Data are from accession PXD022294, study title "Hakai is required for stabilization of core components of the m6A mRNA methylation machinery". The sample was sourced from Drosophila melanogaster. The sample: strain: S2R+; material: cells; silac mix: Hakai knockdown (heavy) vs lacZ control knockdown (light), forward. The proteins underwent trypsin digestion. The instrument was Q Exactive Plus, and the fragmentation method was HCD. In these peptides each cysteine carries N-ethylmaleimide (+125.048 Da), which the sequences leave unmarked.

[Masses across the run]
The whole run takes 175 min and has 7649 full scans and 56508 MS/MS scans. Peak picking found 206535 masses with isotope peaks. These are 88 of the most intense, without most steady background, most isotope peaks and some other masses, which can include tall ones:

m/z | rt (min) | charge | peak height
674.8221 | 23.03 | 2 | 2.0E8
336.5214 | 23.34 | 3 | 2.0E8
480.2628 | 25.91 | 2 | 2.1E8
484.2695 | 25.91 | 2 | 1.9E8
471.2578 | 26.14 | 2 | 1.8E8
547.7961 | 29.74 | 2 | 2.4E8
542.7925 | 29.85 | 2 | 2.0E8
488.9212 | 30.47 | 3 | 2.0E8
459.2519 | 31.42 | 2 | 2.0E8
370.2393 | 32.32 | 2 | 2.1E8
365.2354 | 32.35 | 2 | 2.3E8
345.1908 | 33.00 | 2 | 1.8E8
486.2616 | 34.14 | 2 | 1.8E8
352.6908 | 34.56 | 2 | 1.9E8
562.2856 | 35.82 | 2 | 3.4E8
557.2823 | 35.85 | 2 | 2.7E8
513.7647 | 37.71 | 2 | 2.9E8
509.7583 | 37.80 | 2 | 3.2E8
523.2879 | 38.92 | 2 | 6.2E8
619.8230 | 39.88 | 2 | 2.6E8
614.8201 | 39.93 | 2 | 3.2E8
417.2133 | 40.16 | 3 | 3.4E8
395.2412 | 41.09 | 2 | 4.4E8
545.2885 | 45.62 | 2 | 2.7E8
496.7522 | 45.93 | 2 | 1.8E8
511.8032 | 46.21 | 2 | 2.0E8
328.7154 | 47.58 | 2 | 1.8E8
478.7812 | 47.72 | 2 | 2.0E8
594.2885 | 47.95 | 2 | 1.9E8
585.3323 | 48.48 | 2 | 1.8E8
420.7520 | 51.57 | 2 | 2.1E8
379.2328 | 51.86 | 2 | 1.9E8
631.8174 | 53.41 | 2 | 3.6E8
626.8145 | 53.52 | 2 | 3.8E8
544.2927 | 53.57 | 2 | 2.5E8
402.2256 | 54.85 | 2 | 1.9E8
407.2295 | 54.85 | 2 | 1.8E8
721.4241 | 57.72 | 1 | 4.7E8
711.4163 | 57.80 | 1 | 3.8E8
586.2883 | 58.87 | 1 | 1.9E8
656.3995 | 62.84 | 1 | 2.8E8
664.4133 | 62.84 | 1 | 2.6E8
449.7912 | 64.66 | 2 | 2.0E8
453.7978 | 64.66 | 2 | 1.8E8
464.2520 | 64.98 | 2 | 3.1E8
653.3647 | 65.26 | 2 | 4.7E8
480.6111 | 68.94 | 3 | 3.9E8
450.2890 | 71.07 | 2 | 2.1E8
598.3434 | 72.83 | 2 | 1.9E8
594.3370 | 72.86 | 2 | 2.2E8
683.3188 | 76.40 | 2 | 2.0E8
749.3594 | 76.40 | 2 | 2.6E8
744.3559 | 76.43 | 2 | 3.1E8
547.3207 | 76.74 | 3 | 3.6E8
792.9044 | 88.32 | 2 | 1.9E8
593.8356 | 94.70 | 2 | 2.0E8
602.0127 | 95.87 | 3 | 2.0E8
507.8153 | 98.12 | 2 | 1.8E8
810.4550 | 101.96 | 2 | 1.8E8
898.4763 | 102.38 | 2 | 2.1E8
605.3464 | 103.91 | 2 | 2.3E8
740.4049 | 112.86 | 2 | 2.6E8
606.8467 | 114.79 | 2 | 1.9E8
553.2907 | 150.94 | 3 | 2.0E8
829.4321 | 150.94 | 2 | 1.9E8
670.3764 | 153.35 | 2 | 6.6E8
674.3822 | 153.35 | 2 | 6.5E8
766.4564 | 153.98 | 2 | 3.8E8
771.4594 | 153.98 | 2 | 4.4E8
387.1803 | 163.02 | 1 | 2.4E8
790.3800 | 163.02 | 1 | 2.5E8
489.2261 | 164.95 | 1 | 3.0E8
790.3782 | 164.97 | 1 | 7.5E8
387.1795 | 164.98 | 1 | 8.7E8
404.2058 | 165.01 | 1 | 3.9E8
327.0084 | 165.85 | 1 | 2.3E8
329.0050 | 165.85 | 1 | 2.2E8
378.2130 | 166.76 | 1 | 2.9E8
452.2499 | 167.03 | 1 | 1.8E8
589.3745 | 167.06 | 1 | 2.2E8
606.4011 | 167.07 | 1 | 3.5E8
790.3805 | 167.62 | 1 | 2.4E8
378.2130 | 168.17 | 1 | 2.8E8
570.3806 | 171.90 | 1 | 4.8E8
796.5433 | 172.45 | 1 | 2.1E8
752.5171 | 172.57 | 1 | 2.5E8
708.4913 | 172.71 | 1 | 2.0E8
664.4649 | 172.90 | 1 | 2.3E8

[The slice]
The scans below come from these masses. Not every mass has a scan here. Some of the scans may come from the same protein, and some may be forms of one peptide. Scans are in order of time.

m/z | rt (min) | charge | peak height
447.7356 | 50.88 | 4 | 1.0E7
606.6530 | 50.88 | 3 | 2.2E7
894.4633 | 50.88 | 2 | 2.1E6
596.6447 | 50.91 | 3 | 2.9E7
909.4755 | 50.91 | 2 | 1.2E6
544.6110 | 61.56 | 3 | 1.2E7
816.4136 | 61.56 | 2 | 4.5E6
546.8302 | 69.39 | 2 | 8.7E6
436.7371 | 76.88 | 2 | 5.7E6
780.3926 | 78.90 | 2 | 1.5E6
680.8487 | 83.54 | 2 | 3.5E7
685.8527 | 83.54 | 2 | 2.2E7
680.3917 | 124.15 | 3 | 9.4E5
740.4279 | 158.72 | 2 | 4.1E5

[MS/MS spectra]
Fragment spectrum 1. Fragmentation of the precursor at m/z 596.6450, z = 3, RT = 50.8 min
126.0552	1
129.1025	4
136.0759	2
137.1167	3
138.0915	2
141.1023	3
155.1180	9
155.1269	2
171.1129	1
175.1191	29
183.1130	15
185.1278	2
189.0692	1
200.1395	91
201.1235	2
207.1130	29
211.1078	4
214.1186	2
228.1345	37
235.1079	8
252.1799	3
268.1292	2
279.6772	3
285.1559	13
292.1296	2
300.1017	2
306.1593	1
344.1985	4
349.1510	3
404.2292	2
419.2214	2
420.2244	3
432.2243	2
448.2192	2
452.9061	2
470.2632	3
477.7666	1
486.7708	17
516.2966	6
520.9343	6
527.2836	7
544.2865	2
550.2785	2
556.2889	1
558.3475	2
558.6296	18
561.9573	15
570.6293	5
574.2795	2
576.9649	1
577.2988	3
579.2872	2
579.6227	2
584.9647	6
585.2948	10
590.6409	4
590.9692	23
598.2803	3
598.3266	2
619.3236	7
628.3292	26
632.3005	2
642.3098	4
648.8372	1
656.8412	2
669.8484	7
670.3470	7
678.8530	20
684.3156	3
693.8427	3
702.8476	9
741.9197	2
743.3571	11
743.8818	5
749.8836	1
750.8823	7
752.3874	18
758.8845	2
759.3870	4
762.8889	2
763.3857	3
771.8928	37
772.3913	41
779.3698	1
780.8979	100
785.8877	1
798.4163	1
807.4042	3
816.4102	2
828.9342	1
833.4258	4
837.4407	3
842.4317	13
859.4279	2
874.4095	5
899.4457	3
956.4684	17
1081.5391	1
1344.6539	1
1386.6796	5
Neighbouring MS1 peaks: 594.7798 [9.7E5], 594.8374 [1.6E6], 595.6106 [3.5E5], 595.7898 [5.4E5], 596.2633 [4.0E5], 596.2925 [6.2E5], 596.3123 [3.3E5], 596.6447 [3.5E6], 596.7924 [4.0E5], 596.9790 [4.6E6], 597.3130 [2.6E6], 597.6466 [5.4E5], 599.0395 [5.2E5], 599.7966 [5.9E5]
Explained peaks: y1 +R 175.12, y4 +NIR 558.35, y4(2+) 279.68, y5(2+) +E 344.20, y7(2+) +RE 486.77, y8(2+) +D 544.29, y10(2+) +PA 628.33, y11(2+) +T 678.85, y12(2+) +F 752.39, y13(2+) +G 780.90, y13(3+) 520.93, y14(2+) +L 837.44, y14(3+) 558.63, b2 +NL 228.13, b3 +G 285.16, b4 +F 432.22, b14(2+) 807.40, y6-H2O 798.42, y7-H2O(2+) 477.77, y10-H2O(2+) 619.32, y11-H2O(2+) 669.85, y13-H2O(2+) 771.89, y13-NH3(2+) 772.39, y14-NH3(2+) 828.93, b2-NH3 211.11, b3-NH3 268.13, a2 200.14, a4 404.23, precursor-H2O(3+) 590.64, precursor-NH3(3+) 590.97, int(LG) 171.11, y11-H2O(2+) 13C 670.35
Best match: NLGFTPADREENIRR, confident
From: LD25351p (Papss, Q961A8)

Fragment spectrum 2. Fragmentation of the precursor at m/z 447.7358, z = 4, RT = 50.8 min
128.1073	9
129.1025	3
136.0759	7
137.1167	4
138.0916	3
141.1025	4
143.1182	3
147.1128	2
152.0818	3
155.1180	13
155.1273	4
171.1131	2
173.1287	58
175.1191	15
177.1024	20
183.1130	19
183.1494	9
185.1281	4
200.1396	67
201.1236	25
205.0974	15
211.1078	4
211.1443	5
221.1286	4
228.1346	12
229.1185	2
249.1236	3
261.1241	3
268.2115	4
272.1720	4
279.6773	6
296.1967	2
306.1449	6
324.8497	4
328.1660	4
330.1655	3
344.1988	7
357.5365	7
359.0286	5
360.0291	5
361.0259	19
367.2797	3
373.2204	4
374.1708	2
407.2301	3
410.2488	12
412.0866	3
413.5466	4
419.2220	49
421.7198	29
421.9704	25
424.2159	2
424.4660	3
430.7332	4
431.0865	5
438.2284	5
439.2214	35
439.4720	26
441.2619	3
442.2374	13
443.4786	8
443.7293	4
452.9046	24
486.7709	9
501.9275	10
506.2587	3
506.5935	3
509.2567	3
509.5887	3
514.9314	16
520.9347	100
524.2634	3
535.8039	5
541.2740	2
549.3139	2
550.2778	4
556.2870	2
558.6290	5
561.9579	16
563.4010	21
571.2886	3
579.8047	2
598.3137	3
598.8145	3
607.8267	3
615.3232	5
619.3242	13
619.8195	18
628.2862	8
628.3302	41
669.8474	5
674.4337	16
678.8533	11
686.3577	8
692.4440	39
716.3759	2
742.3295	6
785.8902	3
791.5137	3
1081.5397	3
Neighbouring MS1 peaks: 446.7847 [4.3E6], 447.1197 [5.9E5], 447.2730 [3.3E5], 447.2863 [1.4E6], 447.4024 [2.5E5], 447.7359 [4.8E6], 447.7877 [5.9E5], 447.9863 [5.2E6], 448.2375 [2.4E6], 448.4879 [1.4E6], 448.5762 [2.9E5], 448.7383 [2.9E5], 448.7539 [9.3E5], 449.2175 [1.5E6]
Same neutral mass as scan 1, at another charge and at about the same time. The peaks in common include that scan's y1, y4(2+), y5(2+), y7(2+), y10(2+), y11(2+), y13(3+) and y14(3+).
Explained peaks: y1 +R 175.12, y4(2+) +NIR 279.68, y5(2+) +E 344.20, y7(2+) +RE 486.77, y7(3+) 324.85, y9(2+) +AD 579.80, y10(2+) +P 628.33, y10(3+) 419.22, y11(2+) +T 678.85, y11(3+) 452.90, y12(3+) +F 501.93, y13(3+) +G 520.93, y14(3+) +L 558.63, b2 +NL 228.13, y9-NH3(2+) 571.29, y10-H2O(2+) 619.32, y10-NH3(2+) 619.82, y11-H2O(2+) 669.85, b2-NH3 211.11, a2 200.14, precursor-NH3(4+) 443.48, int(GFT) 306.14, precursor-NH3(4+) 13C 443.73
Best match: NLGFTPADREENIRR, confident
From: LD25351p (Papss, Q961A8)

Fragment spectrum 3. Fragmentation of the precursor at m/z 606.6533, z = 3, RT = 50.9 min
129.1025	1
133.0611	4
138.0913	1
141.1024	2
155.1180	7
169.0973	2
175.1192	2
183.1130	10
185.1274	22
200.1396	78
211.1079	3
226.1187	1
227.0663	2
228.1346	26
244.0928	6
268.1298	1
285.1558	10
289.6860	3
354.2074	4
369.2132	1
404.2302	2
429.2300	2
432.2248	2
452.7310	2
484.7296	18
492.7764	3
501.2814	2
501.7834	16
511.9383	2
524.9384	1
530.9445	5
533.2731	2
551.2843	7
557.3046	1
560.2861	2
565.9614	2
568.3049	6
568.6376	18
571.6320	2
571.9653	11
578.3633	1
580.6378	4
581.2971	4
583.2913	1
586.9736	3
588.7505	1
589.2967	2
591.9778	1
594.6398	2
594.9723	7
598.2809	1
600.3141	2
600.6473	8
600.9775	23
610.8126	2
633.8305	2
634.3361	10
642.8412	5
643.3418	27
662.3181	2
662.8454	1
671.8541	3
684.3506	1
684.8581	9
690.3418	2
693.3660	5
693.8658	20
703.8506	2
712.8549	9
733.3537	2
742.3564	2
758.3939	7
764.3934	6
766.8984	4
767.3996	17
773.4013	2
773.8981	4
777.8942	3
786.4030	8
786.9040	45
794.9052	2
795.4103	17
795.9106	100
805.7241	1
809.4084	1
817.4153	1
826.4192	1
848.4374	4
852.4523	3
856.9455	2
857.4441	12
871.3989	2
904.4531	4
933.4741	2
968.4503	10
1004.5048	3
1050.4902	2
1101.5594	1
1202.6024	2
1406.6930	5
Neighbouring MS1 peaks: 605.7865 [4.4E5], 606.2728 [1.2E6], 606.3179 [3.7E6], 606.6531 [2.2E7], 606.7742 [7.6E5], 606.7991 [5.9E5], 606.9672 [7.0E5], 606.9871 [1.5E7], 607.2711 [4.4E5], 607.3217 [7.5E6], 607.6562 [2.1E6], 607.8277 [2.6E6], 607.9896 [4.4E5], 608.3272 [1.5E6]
Relative to scan 2, the neutral mass is about 30.02 Da heavier. Recurring here: scan 2's b2. Moved by the same mass, divided by the ion's charge: scan 2's y7(2+) to 501.78, y10(2+) to 643.34, y11(2+) to 693.87, y12(3+) to 511.94, y13(3+) to 530.94.
Explained peaks: y1 +R[Label:13C(6)15N(4)] 185.13, y4 +NIR[Label:13C(6)15N(4)] 578.36, y4(2+) 289.69, y5(2+) +E 354.21, y7(2+) +R[Label:13C(6)15N(4)]E 501.78, y10(2+) +PAD 643.34, y11(2+) +T 693.87, y12(2+) +F 767.40, y12(3+) 511.94, y13(2+) +G 795.91, y13(3+) 530.94, y14(2+) +L 852.45, y14(3+) 568.64, b2 +NL 228.13, b3 +G 285.16, b4 +F 432.22, b5 +T 533.27, b14(2+) 817.42, y7-H2O(2+) 492.78, y10-H2O(2+) 634.34, y11-H2O(2+) 684.86, y12-H2O(2+) 758.39, y13-H2O(2+) 786.90, b2-NH3 211.11, b3-NH3 268.13, a2 200.14, a4 404.23, precursor-H2O(3+) 600.65, precursor-NH3(3+) 600.98, int(PA-CO) 141.10, int(PA) 169.10, int(EN) 244.09
Best match: NLGFTPADR[Label:13C(6)15N(4)]EENIR[Label:13C(6)15N(4)]R[Label:13C(6)15N(4)], confident
From: LD25351p (Papss, Q961A8)

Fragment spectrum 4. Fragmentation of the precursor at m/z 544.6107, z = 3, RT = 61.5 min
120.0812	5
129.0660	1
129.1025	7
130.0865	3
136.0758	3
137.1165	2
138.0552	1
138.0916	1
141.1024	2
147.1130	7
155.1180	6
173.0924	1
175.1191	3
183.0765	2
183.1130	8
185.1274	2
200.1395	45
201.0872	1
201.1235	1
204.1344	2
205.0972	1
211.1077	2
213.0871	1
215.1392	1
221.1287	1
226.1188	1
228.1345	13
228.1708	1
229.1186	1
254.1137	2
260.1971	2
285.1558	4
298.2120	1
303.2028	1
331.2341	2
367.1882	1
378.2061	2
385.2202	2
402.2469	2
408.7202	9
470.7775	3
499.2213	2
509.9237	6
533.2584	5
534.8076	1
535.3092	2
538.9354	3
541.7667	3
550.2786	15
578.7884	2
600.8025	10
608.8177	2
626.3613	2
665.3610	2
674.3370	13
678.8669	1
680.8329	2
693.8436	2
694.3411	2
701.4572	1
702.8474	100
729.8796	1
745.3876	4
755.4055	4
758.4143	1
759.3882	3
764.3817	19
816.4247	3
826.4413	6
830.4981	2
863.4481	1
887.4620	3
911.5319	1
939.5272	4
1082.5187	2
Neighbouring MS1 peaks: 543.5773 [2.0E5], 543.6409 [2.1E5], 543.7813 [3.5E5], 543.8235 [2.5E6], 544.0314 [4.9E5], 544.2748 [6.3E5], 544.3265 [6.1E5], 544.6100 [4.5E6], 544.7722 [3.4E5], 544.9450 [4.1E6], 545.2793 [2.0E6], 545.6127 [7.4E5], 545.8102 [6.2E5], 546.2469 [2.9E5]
Against scan 1, this peptide measures about 156.10 Da lighter. Shared peaks include that scan's b2, b3 and y1. Shifted by that mass, divided by the ion's charge: that scan's y4 to 402.25 (y3 here), y7(2+) to 408.72 (y6(2+) here), y10(2+) to 550.28 (y9(2+) here), y11(2+) to 600.80 (y10(2+) here), y12(2+) to 674.34 (y11(2+) here).
Explained peaks: y1 +R 175.12, y3 +NI 402.25, y6(2+) +REE 408.72, y9(2+) +PAD 550.28, y10(2+) +T 600.80, y11(2+) +F 674.34, y12(2+) +G 702.85, y13(2+) +L 759.39, b2 +NL 228.13, b3 +G 285.16, y3-NH3 385.22, y9-NH3 1082.52, y9-NH3(2+) 541.77, y12-H2O(2+) 693.84, y12-NH3(2+) 694.34, b2-NH3 211.11, a2 200.14, precursor-NH3(3+) 538.94, int(GF) 205.10, imm. F 120.08
Best match: NLGFTPADREENIR, confident
From: LD25351p (Papss, Q961A8)
Apparently also in the isolation window: RLDIQEALK (2+, m/z 543.32): y1 147.11, y2 260.20, y3 331.23, b5 626.36, b6 755.41, b7 826.44, b8 939.53

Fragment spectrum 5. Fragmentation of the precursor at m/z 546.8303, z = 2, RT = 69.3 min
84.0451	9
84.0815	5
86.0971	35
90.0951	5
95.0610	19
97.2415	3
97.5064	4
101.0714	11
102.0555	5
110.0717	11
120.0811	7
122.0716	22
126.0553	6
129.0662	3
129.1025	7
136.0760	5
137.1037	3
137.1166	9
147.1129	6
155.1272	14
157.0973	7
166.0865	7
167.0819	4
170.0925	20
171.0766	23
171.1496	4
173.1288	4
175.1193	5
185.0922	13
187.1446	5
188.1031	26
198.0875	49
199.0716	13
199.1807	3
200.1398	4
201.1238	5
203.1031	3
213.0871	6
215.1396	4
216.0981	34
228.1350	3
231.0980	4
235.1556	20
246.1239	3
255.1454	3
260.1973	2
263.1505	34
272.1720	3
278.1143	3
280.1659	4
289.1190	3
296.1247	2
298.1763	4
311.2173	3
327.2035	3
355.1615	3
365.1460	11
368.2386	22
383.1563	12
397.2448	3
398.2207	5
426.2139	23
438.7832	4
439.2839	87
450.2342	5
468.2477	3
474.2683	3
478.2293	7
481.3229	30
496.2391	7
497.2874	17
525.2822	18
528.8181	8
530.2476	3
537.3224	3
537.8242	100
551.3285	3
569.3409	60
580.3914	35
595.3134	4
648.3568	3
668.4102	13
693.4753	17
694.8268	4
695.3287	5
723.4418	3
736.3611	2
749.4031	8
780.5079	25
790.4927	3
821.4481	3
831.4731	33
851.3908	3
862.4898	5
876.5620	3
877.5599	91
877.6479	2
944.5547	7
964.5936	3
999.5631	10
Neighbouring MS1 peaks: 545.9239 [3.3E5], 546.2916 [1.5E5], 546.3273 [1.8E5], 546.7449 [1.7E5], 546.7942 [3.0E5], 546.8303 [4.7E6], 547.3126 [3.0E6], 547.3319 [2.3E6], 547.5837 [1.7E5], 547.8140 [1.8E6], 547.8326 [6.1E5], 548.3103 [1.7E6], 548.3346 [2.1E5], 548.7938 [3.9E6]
Explained peaks: no assignments
Best match: none found

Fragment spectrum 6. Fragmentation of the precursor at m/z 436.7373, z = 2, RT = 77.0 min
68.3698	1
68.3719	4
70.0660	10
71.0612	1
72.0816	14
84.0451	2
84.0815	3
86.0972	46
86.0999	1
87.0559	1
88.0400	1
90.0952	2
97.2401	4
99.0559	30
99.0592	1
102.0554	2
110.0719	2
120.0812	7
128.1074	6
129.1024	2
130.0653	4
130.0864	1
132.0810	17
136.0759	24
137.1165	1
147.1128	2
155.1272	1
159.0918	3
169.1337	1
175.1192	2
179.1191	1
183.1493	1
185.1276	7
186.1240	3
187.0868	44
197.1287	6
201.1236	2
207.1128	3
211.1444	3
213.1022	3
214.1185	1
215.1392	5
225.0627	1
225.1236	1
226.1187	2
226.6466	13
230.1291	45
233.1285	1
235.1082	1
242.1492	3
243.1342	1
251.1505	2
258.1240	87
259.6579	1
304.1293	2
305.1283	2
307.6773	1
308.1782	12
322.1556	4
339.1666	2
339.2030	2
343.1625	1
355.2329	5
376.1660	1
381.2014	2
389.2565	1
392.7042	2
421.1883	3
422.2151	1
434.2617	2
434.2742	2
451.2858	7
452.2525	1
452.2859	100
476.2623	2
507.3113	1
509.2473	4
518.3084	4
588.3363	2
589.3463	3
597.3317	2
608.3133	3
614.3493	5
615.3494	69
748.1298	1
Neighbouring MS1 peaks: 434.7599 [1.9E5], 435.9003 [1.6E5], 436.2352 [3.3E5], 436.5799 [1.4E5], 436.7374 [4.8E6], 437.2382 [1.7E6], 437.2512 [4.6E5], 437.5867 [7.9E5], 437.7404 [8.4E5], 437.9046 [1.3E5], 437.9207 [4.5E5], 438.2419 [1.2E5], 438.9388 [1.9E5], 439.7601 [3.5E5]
Explained peaks: no assignments
Best match: unknown

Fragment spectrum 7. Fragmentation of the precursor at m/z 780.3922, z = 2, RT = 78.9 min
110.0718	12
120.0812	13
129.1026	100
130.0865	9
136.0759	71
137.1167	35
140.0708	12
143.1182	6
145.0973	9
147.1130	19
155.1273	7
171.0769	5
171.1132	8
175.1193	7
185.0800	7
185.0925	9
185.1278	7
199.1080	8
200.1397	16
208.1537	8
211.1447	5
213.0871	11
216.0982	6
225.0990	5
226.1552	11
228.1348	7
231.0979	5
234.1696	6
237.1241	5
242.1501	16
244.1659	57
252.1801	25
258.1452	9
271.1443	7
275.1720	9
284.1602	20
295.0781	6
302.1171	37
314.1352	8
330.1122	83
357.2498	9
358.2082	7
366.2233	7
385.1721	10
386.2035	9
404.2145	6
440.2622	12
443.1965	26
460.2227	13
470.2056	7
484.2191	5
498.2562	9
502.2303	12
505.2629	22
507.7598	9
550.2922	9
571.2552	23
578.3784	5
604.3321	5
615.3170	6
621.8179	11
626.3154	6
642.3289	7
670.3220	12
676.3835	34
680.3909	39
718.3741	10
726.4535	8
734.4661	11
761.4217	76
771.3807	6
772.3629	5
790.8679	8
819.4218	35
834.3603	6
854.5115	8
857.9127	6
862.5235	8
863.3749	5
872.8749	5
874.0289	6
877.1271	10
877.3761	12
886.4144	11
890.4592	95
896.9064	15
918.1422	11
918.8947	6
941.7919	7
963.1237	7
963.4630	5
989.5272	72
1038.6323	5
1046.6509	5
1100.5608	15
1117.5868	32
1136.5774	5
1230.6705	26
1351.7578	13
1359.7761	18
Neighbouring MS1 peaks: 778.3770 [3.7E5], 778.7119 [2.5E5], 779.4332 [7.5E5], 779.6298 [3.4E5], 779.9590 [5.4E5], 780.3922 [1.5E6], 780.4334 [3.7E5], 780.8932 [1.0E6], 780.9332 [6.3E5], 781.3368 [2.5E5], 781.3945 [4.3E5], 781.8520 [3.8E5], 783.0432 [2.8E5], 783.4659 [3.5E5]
Explained peaks: y1 +K 147.11, y2 +Q 275.17, y3 +E 404.21, y4 +T 505.26, y5 +V 604.33, y6 +N 718.37, y7 +T 819.42, y8 +A 890.46, y9 +V 989.53, y10 +Q 1117.59, y11 +L 1230.67, b2 +TC 330.11, b3 +L 443.20, b4 +Q 571.26, b5 +V 670.32, y1-H2O 129.10, y1-NH3 130.09, y2-NH3 258.15, y3-H2O 386.20, y10-NH3 1100.56, y10-H2O(2+) 550.29, a2 302.12, a5 642.33, precursor-H2O(2+) 771.38, int(CLQ) 470.21
Best match: TCLQVATNVTEQK, confident
From: LD25351p (Papss, Q961A8)

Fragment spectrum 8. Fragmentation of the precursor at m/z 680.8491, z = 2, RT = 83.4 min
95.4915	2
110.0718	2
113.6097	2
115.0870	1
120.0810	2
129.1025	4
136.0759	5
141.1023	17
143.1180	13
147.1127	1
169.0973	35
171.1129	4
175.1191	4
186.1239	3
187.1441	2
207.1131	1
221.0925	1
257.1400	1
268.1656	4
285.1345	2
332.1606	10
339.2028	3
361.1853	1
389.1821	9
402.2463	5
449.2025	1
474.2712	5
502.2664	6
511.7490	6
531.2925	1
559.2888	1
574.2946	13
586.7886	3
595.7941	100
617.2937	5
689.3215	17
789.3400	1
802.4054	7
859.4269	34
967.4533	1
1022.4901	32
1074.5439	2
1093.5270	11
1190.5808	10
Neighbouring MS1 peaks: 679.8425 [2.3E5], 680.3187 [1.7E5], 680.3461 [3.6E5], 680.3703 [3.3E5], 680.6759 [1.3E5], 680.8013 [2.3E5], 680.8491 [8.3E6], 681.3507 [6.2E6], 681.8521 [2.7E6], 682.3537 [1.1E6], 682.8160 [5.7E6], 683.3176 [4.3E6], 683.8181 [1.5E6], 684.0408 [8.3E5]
Explained peaks: y1 +R 175.12, y3 +NI 402.25, y5 +GD 574.29, y6 +D 689.32, y7 +L 802.41, y8 +G 859.43, y9 +Y 1022.49, y9(2+) 511.75, y10 +A 1093.53, y11 +P 1190.58, y11(2+) 595.79, b2 +GI 171.11, b3 +P 268.17, b4 +A 339.20, b5 +Y 502.27, b6 +G 559.29, y11-H2O(2+) 586.79, a2 143.12, a5 474.27, a6 531.29, int(PA-CO) 141.10, int(PA) 169.10, int(YG) 221.09, int(PAY) 332.16, int(PAYG) 389.18, int(YGLD) 449.20, int(PAYGLD) 617.29, imm. Y 136.08
Best match: GIPAYGLDGDNIR, confident
From: LD25351p (Papss, Q961A8)

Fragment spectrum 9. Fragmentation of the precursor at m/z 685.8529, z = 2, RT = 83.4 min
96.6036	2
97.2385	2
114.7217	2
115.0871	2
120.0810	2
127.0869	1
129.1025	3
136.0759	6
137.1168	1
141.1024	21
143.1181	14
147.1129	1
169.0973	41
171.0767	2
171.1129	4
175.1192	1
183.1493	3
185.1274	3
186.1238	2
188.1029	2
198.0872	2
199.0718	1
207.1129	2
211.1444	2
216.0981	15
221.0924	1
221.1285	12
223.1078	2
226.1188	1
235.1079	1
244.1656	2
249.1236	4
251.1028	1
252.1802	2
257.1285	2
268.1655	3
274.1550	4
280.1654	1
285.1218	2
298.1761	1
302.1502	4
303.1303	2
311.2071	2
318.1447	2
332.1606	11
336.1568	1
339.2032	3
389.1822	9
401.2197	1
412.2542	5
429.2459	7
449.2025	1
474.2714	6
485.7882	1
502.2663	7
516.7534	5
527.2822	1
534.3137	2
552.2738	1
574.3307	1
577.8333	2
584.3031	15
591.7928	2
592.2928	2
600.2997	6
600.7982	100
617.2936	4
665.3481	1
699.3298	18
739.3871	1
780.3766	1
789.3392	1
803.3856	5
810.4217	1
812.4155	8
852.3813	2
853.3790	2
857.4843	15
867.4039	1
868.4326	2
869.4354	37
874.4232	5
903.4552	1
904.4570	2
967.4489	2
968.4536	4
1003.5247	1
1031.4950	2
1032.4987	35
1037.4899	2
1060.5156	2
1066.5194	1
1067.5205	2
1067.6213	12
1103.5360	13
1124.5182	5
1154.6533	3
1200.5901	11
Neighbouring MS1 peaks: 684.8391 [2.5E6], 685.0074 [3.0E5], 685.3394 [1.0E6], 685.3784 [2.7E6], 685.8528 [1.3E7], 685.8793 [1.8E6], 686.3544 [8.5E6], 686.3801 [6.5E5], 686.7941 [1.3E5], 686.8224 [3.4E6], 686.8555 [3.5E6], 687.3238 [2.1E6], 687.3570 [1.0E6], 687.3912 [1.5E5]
Against scan 8, the neutral mass is about 10.01 Da heavier. The peaks in common include that scan's b2, b3, b4 and b5. Moved by the same mass: scan 8's y1 to 185.13, y3 to 412.25, y5 to 584.30, y6 to 699.33, y7 to 812.42.
Explained peaks: y1 +R[Label:13C(6)15N(4)] 185.13, y3 +NI 412.25, y4 +D 527.28, y5 +G 584.30, y6 +D 699.33, y7 +L 812.42, y8 +G 869.44, y9 +Y 1032.50, y9(2+) 516.75, y10 +A 1103.54, y10(2+) 552.27, y11 +P 1200.59, y11(2+) 600.80, b2 +GI 171.11, b3 +P 268.17, b4 +A 339.20, b5 +Y 502.27, y11-H2O(2+) 591.79, a2 143.12, a4 311.21, a5 474.27, int(PA-CO) 141.10, int(PA) 169.10, int(IP-CO) 183.15, int(AY-CO) 207.11, int(IP) 211.14, int(YG) 221.09, int(AY) 235.11, int(PAY) 332.16, int(PAYG) 389.18, int(YGLD) 449.20, int(PAYGLD) 617.29, imm. Y 136.08, y11-H2O(2+) 13C 592.29
Best match: GIPAYGLDGDNIR[Label:13C(6)15N(4)], confident
From: LD25351p (Papss, Q961A8)

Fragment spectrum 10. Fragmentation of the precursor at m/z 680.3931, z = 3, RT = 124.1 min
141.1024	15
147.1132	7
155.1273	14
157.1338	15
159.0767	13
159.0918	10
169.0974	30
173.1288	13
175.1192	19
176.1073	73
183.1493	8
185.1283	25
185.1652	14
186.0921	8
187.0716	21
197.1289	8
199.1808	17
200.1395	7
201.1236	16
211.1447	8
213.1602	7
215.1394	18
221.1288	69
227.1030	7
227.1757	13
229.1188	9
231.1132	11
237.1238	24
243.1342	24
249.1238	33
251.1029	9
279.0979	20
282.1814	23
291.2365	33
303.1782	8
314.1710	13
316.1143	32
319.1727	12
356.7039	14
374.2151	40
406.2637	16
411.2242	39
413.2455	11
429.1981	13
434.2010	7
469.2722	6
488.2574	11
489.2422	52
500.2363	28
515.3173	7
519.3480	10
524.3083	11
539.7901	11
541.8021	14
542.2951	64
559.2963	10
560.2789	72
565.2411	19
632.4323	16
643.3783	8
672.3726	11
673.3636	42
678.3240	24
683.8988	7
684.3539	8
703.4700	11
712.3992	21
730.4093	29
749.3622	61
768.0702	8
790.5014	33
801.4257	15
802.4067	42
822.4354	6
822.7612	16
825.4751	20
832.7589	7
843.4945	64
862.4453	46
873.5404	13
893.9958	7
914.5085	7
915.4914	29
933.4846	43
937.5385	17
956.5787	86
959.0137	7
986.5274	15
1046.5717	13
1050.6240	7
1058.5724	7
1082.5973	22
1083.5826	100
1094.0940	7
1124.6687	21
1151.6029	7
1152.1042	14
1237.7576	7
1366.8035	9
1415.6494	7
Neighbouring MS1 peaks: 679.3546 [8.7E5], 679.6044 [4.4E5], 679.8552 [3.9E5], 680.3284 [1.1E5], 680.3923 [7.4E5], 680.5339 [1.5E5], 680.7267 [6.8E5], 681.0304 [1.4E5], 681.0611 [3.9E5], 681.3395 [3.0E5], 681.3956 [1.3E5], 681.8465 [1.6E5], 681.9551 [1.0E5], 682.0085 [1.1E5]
Explained peaks: no assignments
Best match: none found

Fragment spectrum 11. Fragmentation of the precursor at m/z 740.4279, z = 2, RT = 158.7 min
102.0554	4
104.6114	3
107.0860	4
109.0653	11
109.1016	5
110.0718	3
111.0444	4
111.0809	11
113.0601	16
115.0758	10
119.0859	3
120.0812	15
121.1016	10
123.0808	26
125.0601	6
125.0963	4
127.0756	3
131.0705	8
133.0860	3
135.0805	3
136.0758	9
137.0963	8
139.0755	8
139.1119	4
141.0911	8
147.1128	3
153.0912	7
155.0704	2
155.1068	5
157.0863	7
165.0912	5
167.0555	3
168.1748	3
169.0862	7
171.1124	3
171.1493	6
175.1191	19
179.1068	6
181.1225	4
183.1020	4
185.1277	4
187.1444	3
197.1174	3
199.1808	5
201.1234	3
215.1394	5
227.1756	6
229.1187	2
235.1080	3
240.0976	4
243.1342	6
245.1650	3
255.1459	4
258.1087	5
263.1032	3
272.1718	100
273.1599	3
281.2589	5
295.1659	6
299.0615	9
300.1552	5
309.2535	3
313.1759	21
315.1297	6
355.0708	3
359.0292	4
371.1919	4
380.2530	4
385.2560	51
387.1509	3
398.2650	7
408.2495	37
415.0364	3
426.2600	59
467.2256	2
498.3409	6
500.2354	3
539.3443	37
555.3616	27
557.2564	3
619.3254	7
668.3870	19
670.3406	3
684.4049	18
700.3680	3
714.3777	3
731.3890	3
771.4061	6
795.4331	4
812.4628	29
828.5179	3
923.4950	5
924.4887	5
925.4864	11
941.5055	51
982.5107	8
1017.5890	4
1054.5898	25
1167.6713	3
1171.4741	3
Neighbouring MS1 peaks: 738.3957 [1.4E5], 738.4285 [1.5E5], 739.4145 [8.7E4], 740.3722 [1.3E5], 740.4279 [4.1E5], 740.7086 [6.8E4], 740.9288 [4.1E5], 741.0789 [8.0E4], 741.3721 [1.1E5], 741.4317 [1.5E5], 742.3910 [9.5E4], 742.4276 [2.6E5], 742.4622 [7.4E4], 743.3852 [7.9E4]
Explained peaks: no assignments
Best match: no reliable match

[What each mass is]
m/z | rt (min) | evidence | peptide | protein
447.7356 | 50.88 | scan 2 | NLGFTPADREENIRR | Papss
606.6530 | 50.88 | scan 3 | NLGFTPADR[Label:13C(6)15N(4)]EENIR[Label:13C(6)15N(4)]R[Label:13C(6)15N(4)] | Papss
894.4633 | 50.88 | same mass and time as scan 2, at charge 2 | NLGFTPADREENIRR | Papss
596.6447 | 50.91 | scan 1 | NLGFTPADREENIRR | Papss
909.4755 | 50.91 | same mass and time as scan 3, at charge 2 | NLGFTPADR[Label:13C(6)15N(4)]EENIR[Label:13C(6)15N(4)]R[Label:13C(6)15N(4)] | Papss
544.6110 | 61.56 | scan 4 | NLGFTPADREENIR | Papss
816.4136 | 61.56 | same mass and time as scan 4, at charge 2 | NLGFTPADREENIR | Papss
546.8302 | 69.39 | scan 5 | unassigned | -
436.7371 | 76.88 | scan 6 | unassigned | -
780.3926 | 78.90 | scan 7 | TCLQVATNVTEQK | Papss
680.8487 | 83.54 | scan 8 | GIPAYGLDGDNIR | Papss
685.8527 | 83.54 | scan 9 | GIPAYGLDGDNIR[Label:13C(6)15N(4)] | Papss
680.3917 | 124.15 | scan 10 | unassigned | -
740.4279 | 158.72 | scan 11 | unassigned | -

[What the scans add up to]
- Scans 1, 2, 3, 4, 7, 8 and 9: 4 peptides of LD25351p (Papss, Q961A8). These scans cover residues 14-26, 74-86 and 92-106 of its 629 residues.